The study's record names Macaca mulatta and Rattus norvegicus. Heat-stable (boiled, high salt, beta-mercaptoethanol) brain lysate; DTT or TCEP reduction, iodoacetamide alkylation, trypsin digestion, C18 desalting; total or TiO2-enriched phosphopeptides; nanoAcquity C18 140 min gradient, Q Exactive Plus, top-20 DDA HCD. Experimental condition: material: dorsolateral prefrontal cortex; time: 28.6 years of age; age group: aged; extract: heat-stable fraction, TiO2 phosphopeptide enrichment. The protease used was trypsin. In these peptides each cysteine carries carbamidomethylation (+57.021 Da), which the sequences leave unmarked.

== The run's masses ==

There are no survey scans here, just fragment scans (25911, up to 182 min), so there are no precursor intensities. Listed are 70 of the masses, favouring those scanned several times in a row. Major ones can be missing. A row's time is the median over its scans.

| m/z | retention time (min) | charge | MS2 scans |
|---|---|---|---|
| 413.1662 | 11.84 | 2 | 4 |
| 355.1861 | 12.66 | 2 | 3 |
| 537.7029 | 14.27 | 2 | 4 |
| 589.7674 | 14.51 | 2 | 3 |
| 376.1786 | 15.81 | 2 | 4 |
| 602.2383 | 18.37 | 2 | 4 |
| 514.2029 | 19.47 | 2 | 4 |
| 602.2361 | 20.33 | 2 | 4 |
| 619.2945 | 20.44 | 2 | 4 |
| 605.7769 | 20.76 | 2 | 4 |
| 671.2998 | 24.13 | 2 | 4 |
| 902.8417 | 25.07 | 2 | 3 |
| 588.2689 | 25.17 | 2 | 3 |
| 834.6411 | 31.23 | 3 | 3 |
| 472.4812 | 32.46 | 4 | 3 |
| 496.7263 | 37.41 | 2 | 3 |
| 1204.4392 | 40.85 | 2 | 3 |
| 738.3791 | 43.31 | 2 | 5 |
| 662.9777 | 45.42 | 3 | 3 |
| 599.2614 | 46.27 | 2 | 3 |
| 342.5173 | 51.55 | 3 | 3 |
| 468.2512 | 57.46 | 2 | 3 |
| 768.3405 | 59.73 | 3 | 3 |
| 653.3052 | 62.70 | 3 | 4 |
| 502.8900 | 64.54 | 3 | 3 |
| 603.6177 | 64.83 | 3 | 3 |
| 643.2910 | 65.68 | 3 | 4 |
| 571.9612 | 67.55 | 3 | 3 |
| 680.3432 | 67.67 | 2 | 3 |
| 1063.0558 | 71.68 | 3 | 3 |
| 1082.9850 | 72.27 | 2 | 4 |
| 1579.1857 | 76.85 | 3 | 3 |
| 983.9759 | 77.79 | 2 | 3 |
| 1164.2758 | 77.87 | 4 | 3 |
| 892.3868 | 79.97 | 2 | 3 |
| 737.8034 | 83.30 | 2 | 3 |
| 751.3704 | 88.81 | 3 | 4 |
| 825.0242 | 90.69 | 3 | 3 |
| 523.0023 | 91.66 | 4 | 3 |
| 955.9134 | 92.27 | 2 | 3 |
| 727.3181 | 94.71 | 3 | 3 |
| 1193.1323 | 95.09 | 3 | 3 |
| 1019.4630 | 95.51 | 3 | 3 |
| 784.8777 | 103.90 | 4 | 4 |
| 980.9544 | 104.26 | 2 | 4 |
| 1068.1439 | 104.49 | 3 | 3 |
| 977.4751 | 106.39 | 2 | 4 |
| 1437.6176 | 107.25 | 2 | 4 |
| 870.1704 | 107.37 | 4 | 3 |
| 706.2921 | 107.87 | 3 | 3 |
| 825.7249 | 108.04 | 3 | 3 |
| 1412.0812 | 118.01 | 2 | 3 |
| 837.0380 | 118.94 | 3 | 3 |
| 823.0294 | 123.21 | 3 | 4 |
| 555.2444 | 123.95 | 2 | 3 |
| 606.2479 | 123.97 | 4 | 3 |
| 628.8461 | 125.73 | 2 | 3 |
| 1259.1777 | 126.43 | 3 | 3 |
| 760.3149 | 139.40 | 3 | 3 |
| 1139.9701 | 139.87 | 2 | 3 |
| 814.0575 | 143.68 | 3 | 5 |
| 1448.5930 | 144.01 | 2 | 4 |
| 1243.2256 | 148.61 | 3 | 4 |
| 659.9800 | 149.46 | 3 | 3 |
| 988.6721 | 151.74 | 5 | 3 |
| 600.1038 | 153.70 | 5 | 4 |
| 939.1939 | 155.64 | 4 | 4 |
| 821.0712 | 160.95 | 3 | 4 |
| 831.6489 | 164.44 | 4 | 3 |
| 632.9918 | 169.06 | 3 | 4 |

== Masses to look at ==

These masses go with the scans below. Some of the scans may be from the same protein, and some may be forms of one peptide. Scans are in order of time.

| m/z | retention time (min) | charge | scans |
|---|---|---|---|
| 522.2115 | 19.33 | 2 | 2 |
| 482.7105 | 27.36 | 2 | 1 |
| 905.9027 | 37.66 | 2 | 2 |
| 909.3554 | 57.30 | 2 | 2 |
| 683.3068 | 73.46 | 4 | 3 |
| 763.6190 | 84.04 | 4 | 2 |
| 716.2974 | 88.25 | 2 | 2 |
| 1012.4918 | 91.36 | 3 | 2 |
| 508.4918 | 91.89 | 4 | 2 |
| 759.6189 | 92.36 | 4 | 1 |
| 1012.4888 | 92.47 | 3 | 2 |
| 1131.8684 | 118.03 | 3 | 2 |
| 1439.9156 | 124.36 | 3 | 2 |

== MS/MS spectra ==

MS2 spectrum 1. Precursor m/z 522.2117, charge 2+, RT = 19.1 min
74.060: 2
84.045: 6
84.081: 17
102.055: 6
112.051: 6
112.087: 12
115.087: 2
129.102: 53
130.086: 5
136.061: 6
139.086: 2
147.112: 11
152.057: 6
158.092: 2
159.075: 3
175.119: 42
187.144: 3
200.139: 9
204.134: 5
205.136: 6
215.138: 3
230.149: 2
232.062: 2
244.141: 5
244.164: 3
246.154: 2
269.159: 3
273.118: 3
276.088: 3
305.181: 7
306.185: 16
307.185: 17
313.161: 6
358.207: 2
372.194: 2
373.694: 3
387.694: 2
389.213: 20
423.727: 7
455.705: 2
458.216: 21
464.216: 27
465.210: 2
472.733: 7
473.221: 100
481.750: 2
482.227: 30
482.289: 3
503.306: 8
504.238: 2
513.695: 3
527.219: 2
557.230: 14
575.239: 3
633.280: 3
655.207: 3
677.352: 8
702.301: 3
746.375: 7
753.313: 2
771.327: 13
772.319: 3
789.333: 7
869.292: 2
Peptide call: RSS[+79.9663]EDVDR
Chance of being right: 0.95
From: a variant or close relative of RCSD domain containing 1 (RCSD1, A0A1D5R8U2)
Assigned peaks: 84.045 imm. E-H2O | 102.055 imm. E | 112.087 imm. R-NH3 | 158.092 y1-NH3 | 175.119 y1 | 244.141 b2 | 273.118 y2-NH3 | 313.161 b3-H3PO4 | 389.213 y3 | 473.221 precursor-H3PO4^2 | 504.238 y4 | 513.695 precursor-NH3^2 | 557.230 b5-H3PO4 | 633.280 y5 | 655.207 b5 | 702.301 y6-H3PO4 | 771.327 b7-H3PO4 | 789.333 y7-H3PO4 | 869.292 b7

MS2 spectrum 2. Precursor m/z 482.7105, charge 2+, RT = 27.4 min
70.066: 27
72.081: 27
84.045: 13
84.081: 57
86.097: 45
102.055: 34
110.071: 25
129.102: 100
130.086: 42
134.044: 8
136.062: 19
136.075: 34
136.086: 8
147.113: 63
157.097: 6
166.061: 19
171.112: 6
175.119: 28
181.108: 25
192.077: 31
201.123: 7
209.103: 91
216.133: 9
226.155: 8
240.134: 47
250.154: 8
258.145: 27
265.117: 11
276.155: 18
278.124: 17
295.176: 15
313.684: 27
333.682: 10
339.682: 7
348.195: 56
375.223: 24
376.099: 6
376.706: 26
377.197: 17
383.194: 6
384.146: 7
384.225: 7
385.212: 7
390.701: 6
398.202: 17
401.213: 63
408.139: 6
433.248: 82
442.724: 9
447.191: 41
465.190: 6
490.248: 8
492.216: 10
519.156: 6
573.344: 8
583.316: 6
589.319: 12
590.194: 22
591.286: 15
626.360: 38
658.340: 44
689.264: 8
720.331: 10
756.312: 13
Peptide call: AHS[+79.9663]VDVEK
Chance of being right: 0.99
From: Centriole, cilia and spindle associated protein (CCSAP, F6SB46)
Assigned peaks: 72.081 imm. V | 84.045 imm. E-H2O | 84.081 imm. K-NH3 | 102.055 imm. E | 110.071 imm. H | 129.102 y1-H2O | 130.086 y1-NH3 | 147.113 y1 | 181.108 a2 | 209.103 b2 | 258.145 y2-H2O | 276.155 y2 | 278.124 b3-H3PO4 | 375.223 y3 | 376.099 b3 | 398.202 y7-H3PO4^2 | 447.191 y7^2 | 490.248 y4 | 492.216 b5-H3PO4 | 519.156 HS[+79.9663]VD internal | 589.319 y5 | 590.194 b5 | 591.286 b6-H3PO4 | 658.340 y6-H3PO4 | 689.264 b6 | 720.331 b7-H3PO4 | 756.312 y6

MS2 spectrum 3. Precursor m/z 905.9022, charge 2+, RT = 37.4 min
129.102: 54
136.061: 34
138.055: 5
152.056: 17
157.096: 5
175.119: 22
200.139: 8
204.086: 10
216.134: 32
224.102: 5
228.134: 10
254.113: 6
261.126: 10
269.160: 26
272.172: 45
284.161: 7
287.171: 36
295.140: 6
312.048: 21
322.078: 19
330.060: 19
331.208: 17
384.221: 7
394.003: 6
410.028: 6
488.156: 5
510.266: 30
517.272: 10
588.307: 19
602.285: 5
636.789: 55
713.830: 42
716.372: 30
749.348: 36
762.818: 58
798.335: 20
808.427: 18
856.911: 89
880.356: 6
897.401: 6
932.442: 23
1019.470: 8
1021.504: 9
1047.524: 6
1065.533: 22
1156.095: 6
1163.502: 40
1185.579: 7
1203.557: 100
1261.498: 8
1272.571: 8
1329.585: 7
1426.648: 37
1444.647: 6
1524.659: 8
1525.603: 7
Peptide call: SKAPGS[+79.9663]PSSSEGAAGEGVR
Chance of being right: 0.99
From: RCSD domain containing 1 (RCSD1, A0A1D5R8U2)
Assigned peaks: 129.102 GV-CO internal | 157.096 GV internal | 175.119 y1 | 200.139 KA internal | 216.134 b2 | 269.160 b3-H2O | 287.171 b3 | 322.078 PGS[+79.9663] internal | 331.208 y3 | 384.221 b4 | 510.266 b6-H3PO4 | 517.272 y5 | 588.307 y6 | 602.285 y13^2 | 636.789 y14-H3PO4^2 | 713.830 y16-H3PO4^2 | 716.372 y8 | 749.348 y17-H3PO4^2 | 762.818 y16^2 | 798.335 y17^2 | 856.911 precursor-H3PO4^2 | 897.401 precursor-NH3^2 | 932.442 y10 | 1019.470 y11 | 1203.557 y13 | 1272.571 y14-H3PO4 | 1329.585 y15-H3PO4 | 1426.648 y16-H3PO4

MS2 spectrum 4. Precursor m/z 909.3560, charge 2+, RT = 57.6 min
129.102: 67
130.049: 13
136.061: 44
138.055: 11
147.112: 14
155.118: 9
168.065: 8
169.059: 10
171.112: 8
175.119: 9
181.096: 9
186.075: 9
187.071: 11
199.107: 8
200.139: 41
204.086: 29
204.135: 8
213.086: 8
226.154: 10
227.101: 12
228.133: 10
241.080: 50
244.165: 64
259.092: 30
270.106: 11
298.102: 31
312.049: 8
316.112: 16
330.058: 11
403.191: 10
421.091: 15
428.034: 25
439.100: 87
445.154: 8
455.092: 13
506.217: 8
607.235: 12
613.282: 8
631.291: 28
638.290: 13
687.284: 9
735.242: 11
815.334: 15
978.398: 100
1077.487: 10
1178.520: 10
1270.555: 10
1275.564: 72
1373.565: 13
Peptide call: EGEEPTVYS[+79.9663]DEEEPK
Chance of being right: 0.99
From: Membrane-associated progesterone receptor component 1 (PGRMC1, H9ESH1)
Assigned peaks: 129.102 y1-H2O | 147.112 y1 | 169.059 b2-H2O | 171.112 PT-CO internal | 181.096 PT-H2O internal | 187.071 b2 | 199.107 PT internal | 226.154 y2-H2O | 227.101 EP internal | 241.080 EE-H2O internal | 244.165 y2 | 259.092 EE internal | 298.102 b3-H2O | 316.112 b3 | 445.154 b4 | 613.282 y5-H2O | 631.291 y5 | 638.290 y11-H3PO4^2 | 687.284 y11^2 | 815.334 y7-H3PO4 | 978.398 y8-H3PO4 | 1077.487 y9-H3PO4 | 1178.520 y10-H3PO4 | 1275.564 y11-H3PO4 | 1373.565 y11

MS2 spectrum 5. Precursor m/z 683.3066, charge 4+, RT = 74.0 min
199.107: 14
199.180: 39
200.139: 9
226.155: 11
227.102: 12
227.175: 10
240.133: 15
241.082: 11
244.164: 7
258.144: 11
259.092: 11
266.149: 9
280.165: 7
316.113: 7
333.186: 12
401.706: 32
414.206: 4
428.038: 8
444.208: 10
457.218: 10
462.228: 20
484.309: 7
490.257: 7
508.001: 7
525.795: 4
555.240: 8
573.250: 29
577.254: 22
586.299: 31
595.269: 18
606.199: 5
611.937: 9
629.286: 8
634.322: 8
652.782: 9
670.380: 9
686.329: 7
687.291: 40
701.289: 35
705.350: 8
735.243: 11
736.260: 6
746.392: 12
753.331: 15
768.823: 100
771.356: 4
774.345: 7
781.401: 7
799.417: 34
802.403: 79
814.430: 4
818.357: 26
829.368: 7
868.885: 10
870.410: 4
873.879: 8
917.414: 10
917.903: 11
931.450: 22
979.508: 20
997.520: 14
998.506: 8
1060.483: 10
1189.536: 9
Peptide call: LLKEGEEPTVYS[+79.9663]DEEEPKDESAR
Chance of being right: 0.99
From: Membrane-associated progesterone receptor component 1 (PGRMC1, H9ESH1)
Assigned peaks: 199.107 PT internal | 199.180 a2 | 226.155 PK internal | 227.102 EP internal | 227.175 b2 | 240.133 KE-H2O internal | 241.082 EE-H2O internal | 258.144 KE internal | 259.092 EE internal | 316.113 EGE internal | 333.186 y3 | 401.706 y7^2 | 444.208 KEGE internal | 457.218 y8-H2O^2 | 462.228 y4 | 484.309 b4 | 490.257 b9-H2O^2 | 577.254 y5 | 595.269 y10^2 | 652.782 y11^2 | 670.380 b6 | 687.291 y12-H3PO4^2 | 705.350 y6 | 768.823 y13-H3PO4^2 | 781.401 b7-H2O | 799.417 b7 | 802.403 y7 | 818.357 y14-H3PO4^2 | 868.885 y15-H3PO4^2 | 917.414 y16-H3PO4^2 | 931.450 y8 | 979.508 b9-H2O | 997.520 b9 | 1060.483 y9 | 1189.536 y10

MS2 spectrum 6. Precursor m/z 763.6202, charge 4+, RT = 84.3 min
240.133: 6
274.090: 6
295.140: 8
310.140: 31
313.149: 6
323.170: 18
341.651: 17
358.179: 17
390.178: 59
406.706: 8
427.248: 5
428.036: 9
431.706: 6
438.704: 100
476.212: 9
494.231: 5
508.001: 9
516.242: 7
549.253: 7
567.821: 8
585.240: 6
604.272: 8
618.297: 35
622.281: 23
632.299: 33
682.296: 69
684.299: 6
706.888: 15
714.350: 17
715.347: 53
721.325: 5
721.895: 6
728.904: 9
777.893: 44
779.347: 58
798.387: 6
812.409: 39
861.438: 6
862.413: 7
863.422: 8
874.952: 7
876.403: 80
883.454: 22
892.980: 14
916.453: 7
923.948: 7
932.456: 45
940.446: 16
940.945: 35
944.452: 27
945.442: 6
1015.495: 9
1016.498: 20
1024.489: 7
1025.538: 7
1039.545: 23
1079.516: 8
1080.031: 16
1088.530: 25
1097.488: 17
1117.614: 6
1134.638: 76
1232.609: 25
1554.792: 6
Peptide call: RRATLGPT[+79.9663]PTTPPQPPDPSQPPPGPM[+15.9949]QH
Chance of being right: 0.55
Next best: RRATLGPTPTT[+79.9663]PPQPPDPSQPPPGPM[+15.9949]QH (0.20); RRATLGPTPT[+79.9663]TPPQPPDPSQPPPGPM[+15.9949]QH (0.10); RRAT[+79.9663]LGPTPTTPPQPPDPSQPPPGPM[+15.9949]QH (0.05)
The peaks do not settle the modification site.
From: E3 ubiquitin-protein ligase PPP1R11 (PPP1R11, Q5TM51)
Assigned peaks for the first candidate: 295.140 PSQ-H2O internal | 310.140 PPD internal | 313.149 PSQ internal | 323.170 PPQ internal | 341.651 y6^2 | 358.179 y7-CH4SO^2 | 390.178 y7^2 | 406.706 y8-CH4SO^2 | 438.704 y8^2 | 567.821 b11-H3PO4^2 | 585.240 y5 | 618.297 y6-CH4SO | 622.281 PPDPSQ internal | 632.299 PPQPPD internal | 682.296 y6 | 715.347 y7-CH4SO | 728.904 b14-H3PO4^2 | 777.893 b14^2 | 779.347 y7 | 874.952 b16^2 | 876.403 y8 | 923.948 b17-NH3^2 | 932.456 b17^2 | 1015.495 b19-H2O^2 | 1024.489 b19^2 | 1039.545 b20-H3PO4^2 | 1079.516 b20-H2O^2 | 1088.530 b20^2 | 1134.638 b11-H3PO4 | 1232.609 b11 | 1554.792 b14

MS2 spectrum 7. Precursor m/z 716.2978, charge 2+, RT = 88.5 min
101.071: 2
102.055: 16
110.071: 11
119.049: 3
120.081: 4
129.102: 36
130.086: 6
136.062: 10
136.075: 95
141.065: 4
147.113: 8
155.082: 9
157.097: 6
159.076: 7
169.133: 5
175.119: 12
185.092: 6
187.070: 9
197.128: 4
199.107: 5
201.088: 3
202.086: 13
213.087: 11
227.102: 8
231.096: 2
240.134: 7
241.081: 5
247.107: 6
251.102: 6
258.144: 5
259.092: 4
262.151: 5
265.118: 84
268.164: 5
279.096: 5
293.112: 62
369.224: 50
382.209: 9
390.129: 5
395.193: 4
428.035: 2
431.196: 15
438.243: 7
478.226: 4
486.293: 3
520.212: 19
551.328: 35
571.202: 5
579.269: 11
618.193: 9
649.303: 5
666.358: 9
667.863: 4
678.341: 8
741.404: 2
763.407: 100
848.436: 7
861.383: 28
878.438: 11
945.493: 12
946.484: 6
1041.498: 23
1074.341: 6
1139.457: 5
Peptide call: YEYDPDLS[+79.9663]PPR
Chance of being right: 0.99
From: BUD13 homolog (EGK_06923, G7NC41)
Assigned peaks: 102.055 imm. E | 136.075 imm. Y | 175.119 y1 | 185.092 DP-CO internal | 213.087 DP internal | 251.102 YD-CO internal | 265.118 a2 | 279.096 YD internal | 293.112 b2 | 369.224 y3 | 382.209 y7-H3PO4^2 | 431.196 y7^2 | 438.243 y4-H3PO4 | 551.328 y5-H3PO4 | 571.202 b4 | 649.303 y5 | 666.358 y6-H3PO4 | 763.407 y7-H3PO4 | 861.383 y7 | 878.438 y8-H3PO4 | 1041.498 y9-H3PO4

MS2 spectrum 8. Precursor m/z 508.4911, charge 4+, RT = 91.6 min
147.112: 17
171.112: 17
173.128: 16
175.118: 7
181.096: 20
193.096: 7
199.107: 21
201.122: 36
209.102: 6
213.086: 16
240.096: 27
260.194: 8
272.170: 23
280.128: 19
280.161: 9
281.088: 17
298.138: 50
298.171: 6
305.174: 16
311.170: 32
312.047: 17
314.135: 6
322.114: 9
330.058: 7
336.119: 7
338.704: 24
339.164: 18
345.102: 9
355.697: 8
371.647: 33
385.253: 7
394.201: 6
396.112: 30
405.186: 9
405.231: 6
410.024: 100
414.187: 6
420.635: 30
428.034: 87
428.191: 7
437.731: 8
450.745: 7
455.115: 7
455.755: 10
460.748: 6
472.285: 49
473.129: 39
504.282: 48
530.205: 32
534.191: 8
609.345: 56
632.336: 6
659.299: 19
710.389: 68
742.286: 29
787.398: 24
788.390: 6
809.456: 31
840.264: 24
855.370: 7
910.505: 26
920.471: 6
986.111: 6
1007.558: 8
Peptide call: AHHDS[+79.9663]PDLAPTVTHSLPR
Chance of being right: 0.99
From: BUD13 homolog (EGK_06923, G7NC41)
Assigned peaks: 171.112 PT-CO internal | 173.128 TV-CO internal | 175.118 y1 | 181.096 PT-H2O internal | 199.107 PT internal | 201.122 TV internal | 209.102 b2 | 213.086 PD internal | 272.170 y2 | 305.174 y5^2 | 314.135 b6-H3PO4^2 | 355.697 y6^2 | 371.647 b7-H3PO4^2 | 385.253 y3 | 405.231 y7^2 | 420.635 b7^2 | 428.191 b8-H3PO4^2 | 455.755 y8^2 | 472.285 y4 | 504.282 y9^2 | 530.205 b5-H3PO4 | 609.345 y5 | 710.389 y6 | 742.286 b7-H3PO4 | 809.456 y7 | 840.264 b7 | 855.370 b8-H3PO4 | 910.505 y8 | 1007.558 y9

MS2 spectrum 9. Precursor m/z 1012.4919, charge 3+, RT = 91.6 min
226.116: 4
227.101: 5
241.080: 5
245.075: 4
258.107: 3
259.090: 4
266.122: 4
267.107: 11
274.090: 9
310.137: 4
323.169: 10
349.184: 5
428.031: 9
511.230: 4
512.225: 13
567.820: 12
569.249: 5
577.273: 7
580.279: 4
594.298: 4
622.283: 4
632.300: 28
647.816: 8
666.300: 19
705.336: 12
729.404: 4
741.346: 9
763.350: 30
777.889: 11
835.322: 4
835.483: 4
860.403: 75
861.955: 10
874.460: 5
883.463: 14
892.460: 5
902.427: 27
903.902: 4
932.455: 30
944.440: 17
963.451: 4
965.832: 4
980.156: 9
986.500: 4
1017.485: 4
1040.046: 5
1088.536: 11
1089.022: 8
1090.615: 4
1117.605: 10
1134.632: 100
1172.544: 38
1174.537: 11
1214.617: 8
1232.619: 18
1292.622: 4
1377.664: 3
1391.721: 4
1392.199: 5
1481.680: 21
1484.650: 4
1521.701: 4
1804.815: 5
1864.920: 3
Peptide call: RRATLGPT[+79.9663]PTTPPQPPDPSQPPPGPMQH
Chance of being right: 0.60
Next best: RRATLGPTPTT[+79.9663]PPQPPDPSQPPPGPMQH (0.15); RRAT[+79.9663]LGPTPTTPPQPPDPSQPPPGPMQH (0.10)
The peaks do not settle the modification site.
From: E3 ubiquitin-protein ligase PPP1R11 (PPP1R11, Q5TM51)
Assigned peaks for the first candidate: 226.116 PQ internal | 266.122 y2-H2O | 267.107 y2-NH3 | 310.137 PPD internal | 323.169 PPQ internal | 349.184 PPPG internal | 511.230 PGPMQ internal | 512.225 y4 | 567.820 b11-H3PO4^2 | 569.249 y5 | 622.283 PPDPSQ internal | 632.300 PPQPPD internal | 666.300 y6 | 741.346 y14^2 | 763.350 y7 | 777.889 b14^2 | 835.483 b8-H3PO4 | 860.403 y8 | 883.463 b17-H3PO4^2 | 902.427 y17^2 | 932.455 b17^2 | 944.440 y18-NH3^2 | 1088.536 b20^2 | 1134.632 b11-H3PO4 | 1172.544 y11 | 1214.617 b11-H2O | 1232.619 b11 | 1391.721 b27-H3PO4^2 | 1481.680 y14

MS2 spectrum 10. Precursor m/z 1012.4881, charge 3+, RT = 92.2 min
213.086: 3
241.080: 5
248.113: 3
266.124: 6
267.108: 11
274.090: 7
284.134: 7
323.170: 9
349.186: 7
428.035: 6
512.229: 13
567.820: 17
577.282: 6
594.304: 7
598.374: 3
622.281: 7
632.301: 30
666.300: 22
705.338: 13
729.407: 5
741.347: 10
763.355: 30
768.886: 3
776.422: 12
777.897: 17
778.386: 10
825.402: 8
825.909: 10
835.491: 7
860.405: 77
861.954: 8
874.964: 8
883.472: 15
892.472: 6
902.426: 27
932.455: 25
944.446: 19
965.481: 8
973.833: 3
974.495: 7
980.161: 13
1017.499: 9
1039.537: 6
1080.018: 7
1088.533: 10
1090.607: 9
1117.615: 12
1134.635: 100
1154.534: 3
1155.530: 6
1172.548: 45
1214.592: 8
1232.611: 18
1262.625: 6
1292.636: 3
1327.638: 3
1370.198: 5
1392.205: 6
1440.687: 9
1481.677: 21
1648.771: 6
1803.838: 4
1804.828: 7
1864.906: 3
Peptide call: RRATLGPT[+79.9663]PTTPPQPPDPSQPPPGPMQH
Chance of being right: 0.75
Next best: RRATLGPTPTT[+79.9663]PPQPPDPSQPPPGPMQH (0.10)
The peaks do not settle the modification site.
From: E3 ubiquitin-protein ligase PPP1R11 (PPP1R11, Q5TM51)
Assigned peaks for the first candidate: 213.086 PD internal | 266.124 y2-H2O | 267.108 y2-NH3 | 284.134 y2 | 323.170 PPQ internal | 349.186 PPPG internal | 512.229 y4 | 567.820 b11-H3PO4^2 | 577.282 PPPGPM internal | 598.374 b5 | 622.281 PPDPSQ internal | 632.301 PPQPPD internal | 666.300 y6 | 705.338 b13-NH3^2 | 741.347 y14^2 | 763.355 y7 | 768.886 b14-H2O^2 | 777.897 b14^2 | 835.491 b8-H3PO4 | 860.405 y8 | 883.472 b17-H3PO4^2 | 902.426 y17^2 | 932.455 b17^2 | 944.446 y18-NH3^2 | 1039.537 b20-H3PO4^2 | 1080.018 b20-NH3^2 | 1088.533 b20^2 | 1134.635 b11-H3PO4 | 1154.534 y11-H2O | 1155.530 y11-NH3 | 1172.548 y11 | 1214.592 b11-H2O | 1232.611 b11 | 1262.625 b24^2 | 1440.687 b27^2 | 1481.677 y14 | 1803.838 y17 | 1804.828 y17 13C

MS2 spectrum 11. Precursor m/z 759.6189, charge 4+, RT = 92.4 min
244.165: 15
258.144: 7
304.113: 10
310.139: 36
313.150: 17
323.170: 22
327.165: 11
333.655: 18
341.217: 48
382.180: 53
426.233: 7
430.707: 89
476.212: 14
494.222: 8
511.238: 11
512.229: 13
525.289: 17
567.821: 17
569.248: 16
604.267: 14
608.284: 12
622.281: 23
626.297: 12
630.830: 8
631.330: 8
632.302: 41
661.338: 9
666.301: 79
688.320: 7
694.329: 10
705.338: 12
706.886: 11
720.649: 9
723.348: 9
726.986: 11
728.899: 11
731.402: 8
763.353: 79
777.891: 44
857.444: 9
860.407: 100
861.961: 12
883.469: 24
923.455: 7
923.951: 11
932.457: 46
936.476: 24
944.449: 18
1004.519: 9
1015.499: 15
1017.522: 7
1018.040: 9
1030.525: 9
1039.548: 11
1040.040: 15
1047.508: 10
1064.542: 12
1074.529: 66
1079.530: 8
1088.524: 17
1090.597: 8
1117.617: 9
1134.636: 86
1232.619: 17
Peptide call: RRATLGPT[+79.9663]PTTPPQPPDPSQPPPGPMQH
Chance of being right: 0.65
Next best: RRATLGPTPTT[+79.9663]PPQPPDPSQPPPGPMQH (0.10); RRAT[+79.9663]LGPTPTTPPQPPDPSQPPPGPMQH (0.05); RRATLGPTPT[+79.9663]TPPQPPDPSQPPPGPMQH (0.05)
The peaks do not settle the modification site.
From: E3 ubiquitin-protein ligase PPP1R11 (PPP1R11, Q5TM51)
Assigned peaks for the first candidate: 310.139 PPD internal | 313.150 PSQ internal | 323.170 PPQ internal | 333.655 y6^2 | 382.180 y7^2 | 430.707 y8^2 | 494.222 PPDPS internal | 512.229 y4 | 567.821 b11-H3PO4^2 | 569.248 y5 | 608.284 PPGPMQ internal | 622.281 PPDPSQ internal | 632.302 PPQPPD internal | 666.301 y6 | 728.899 b14-H3PO4^2 | 763.353 y7 | 777.891 b14^2 | 860.407 y8 | 883.469 b17-H3PO4^2 | 923.455 b17-H2O^2 | 923.951 b17-NH3^2 | 932.457 b17^2 | 1015.499 b19-H2O^2 | 1030.525 b9 | 1039.548 b20-H3PO4^2 | 1079.530 b20-H2O^2 | 1088.524 b20^2 | 1134.636 b11-H3PO4 | 1232.619 b11

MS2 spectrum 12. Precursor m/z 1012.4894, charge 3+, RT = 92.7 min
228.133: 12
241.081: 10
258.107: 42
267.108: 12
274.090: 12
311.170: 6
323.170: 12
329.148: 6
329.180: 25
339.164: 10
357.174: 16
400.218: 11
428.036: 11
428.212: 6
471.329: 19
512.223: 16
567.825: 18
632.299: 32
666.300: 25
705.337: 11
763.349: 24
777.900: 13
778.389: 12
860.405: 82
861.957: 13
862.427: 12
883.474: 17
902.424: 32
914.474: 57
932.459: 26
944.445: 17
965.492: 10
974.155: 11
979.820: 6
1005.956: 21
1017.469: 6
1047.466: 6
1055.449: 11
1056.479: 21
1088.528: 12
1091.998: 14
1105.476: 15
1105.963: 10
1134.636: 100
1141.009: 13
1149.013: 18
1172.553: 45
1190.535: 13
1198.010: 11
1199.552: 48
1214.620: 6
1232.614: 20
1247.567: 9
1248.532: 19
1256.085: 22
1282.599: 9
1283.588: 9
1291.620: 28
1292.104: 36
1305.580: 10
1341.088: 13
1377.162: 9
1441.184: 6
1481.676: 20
Peptide call: RRATLGPT[+79.9663]PTTPPQPPDPSQPPPGPMQH
Chance of being right: 0.55
Next best: RRATLGPTPTT[+79.9663]PPQPPDPSQPPPGPMQH (0.20); RRAT[+79.9663]LGPTPTTPPQPPDPSQPPPGPMQH (0.10); RRATLGPTPT[+79.9663]TPPQPPDPSQPPPGPMQH (0.05)
The peaks do not settle the modification site.
From: E3 ubiquitin-protein ligase PPP1R11 (PPP1R11, Q5TM51)
Assigned peaks for the first candidate: 267.108 y2-NH3 | 323.170 PPQ internal | 512.223 y4 | 567.825 b11-H3PO4^2 | 632.299 PPQPPD internal | 666.300 y6 | 705.337 b13-NH3^2 | 763.349 y7 | 777.900 b14^2 | 860.405 y8 | 883.474 b17-H3PO4^2 | 902.424 y17^2 | 932.459 b17^2 | 944.445 y18-NH3^2 | 979.820 precursor-H3PO4^3 | 1088.528 b20^2 | 1134.636 b11-H3PO4 | 1172.553 y11 | 1214.620 b11-H2O | 1232.614 b11 | 1481.676 y14

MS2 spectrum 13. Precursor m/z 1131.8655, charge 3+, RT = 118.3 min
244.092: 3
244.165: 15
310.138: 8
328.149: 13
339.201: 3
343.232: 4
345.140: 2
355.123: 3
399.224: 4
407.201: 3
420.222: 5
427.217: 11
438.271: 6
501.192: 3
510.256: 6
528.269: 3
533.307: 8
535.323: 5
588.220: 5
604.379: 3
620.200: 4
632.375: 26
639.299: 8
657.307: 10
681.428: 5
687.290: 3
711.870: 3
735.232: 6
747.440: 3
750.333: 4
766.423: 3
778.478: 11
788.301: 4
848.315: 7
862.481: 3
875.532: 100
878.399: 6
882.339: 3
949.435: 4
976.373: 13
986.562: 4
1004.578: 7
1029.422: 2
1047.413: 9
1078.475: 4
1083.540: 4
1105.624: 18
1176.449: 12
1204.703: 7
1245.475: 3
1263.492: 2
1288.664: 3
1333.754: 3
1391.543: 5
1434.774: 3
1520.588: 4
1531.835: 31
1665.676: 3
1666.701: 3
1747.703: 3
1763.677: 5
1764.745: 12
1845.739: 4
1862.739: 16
Peptide call: SHS[+79.9663]LDDLQAESGAEQDVPTEVTEPPPQIVPK
Chance of being right: 0.75
Next best: S[+79.9663]HSLDDLQAESGAEQDVPTEVTEPPPQIVPK (0.25)
The peaks do not settle the modification site.
From: SAM and SH3 domain-containing protein 1 (SASH1, A0A1D5R674)
Assigned peaks for the first candidate: 244.092 b4-H2O^2 | 244.165 y2 | 310.138 PTE-H2O internal | 328.149 PTE internal | 339.201 PQI internal | 343.232 y3 | 345.140 AESG internal | 407.201 b4-H3PO4 | 420.222 PPPQ internal | 427.217 VPTE internal | 438.271 y8^2 | 533.307 PPPQI internal | 535.323 PPQIV internal | 620.200 b5 | 632.375 PPPQIV internal | 657.307 PTEVTE internal | 681.428 y6 | 735.232 b6 | 750.333 b7-H3PO4 | 766.423 y14^2 | 778.478 y7 | 848.315 b7 | 875.532 y8 | 878.399 b8-H3PO4 | 882.339 b16^2 | 949.435 b9-H3PO4 | 976.373 b8 | 986.562 y9-H2O | 1004.578 y9 | 1047.413 b9 | 1078.475 b10-H3PO4 | 1105.624 y10 | 1176.449 b10 | 1204.703 y11 | 1245.475 b11-H2O | 1263.492 b11 | 1391.543 b13 | 1434.774 y13 | 1520.588 b14 | 1531.835 y14 | 1665.676 b16-H3PO4 | 1763.677 b16 | 1764.745 b17-H3PO4 | 1862.739 b17

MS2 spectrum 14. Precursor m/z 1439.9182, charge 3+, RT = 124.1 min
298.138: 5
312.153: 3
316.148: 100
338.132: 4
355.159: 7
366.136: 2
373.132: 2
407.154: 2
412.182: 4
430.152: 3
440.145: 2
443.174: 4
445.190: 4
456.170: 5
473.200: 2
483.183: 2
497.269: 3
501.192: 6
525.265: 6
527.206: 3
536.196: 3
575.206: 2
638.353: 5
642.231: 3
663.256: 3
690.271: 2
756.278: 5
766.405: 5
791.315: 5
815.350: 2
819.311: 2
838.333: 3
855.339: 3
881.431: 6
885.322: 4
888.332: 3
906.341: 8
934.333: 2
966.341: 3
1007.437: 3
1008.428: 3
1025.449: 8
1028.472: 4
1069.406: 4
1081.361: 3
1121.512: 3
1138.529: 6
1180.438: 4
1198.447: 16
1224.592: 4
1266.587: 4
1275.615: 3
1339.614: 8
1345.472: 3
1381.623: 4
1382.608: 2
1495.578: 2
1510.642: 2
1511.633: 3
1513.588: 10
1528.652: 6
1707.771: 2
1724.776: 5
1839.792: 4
Peptide call: NEEGAPQEGILQDM[+15.9949]PVDPDNEAYEM[+15.9949]PSEEGYQDYEPEA
Chance of being right: 0.90
From: Alpha-synuclein (SNCA, P61143)
Assigned peaks: 298.138 y3-H2O | 312.153 PVD internal | 316.148 y3 | 355.159 PQE internal | 373.132 b3 | 407.154 YQD internal | 412.182 PQEG internal | 430.152 b4 | 440.145 YEM[+15.9949] internal | 443.174 PSEE internal | 445.190 y4 | 456.170 PDNE internal | 483.183 b5-H2O | 501.192 b5 | 525.265 PQEGI internal | 527.206 PDNEA internal | 536.196 QDYE internal | 663.256 PSEEGY internal | 690.271 PDNEAY internal | 855.339 b8 | 1007.437 b10-H2O | 1008.428 b10-NH3 | 1025.449 b10 | 1121.512 b11-NH3 | 1138.529 b11 | 1266.587 b12 | 1381.623 b13 | 1495.578 y13-H2O | 1510.642 b14-H2O | 1511.633 b14-NH3 | 1513.588 y13 | 1528.652 b14 | 1724.776 b16 | 1839.792 b17

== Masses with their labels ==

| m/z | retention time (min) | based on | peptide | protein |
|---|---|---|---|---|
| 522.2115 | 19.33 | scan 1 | RSS[+79.9663]EDVDR | a variant or close relative of RCSD1 |
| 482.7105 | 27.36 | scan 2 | AHS[+79.9663]VDVEK | CCSAP |
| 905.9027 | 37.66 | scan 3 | SKAPGS[+79.9663]PSSSEGAAGEGVR | RCSD1 |
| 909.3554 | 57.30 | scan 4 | EGEEPTVYS[+79.9663]DEEEPK | PGRMC1 |
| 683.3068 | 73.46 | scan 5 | LLKEGEEPTVYS[+79.9663]DEEEPKDESAR | PGRMC1 |
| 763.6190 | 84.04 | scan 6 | RRATLGPT[+79.9663]PTTPPQPPDPSQPPPGPM[+15.9949]QH (site uncertain) | PPP1R11 |
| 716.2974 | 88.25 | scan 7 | YEYDPDLS[+79.9663]PPR | BUD13 homolog (G7NC41) |
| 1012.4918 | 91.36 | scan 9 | RRATLGPT[+79.9663]PTTPPQPPDPSQPPPGPMQH (site uncertain) | PPP1R11 |
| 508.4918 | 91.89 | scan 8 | AHHDS[+79.9663]PDLAPTVTHSLPR | BUD13 homolog (G7NC41) |
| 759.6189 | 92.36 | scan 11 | RRATLGPT[+79.9663]PTTPPQPPDPSQPPPGPMQH (site uncertain) | PPP1R11 |
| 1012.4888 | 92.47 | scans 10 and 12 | RRATLGPT[+79.9663]PTTPPQPPDPSQPPPGPMQH (site uncertain) | PPP1R11 |
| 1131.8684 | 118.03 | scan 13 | SHS[+79.9663]LDDLQAESGAEQDVPTEVTEPPPQIVPK (site uncertain) | SASH1 |
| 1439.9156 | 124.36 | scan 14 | NEEGAPQEGILQDM[+15.9949]PVDPDNEAYEM[+15.9949]PSEEGYQDYEPEA | SNCA |

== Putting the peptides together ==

- Scans 1 and 3: 2 peptides of RCSD domain containing 1 (RCSD1, A0A1D5R8U2) or of its close relatives.
- Scans 4 and 5: 2 peptides of Membrane-associated progesterone receptor component 1 (PGRMC1, H9ESH1). These scans cover residues 170-192 of its 195 residues.
- Scans 7 and 8: 2 peptides of BUD13 homolog (EGK_06923, G7NC41). These scans cover residues 359-376 and 410-420 of its 710 residues.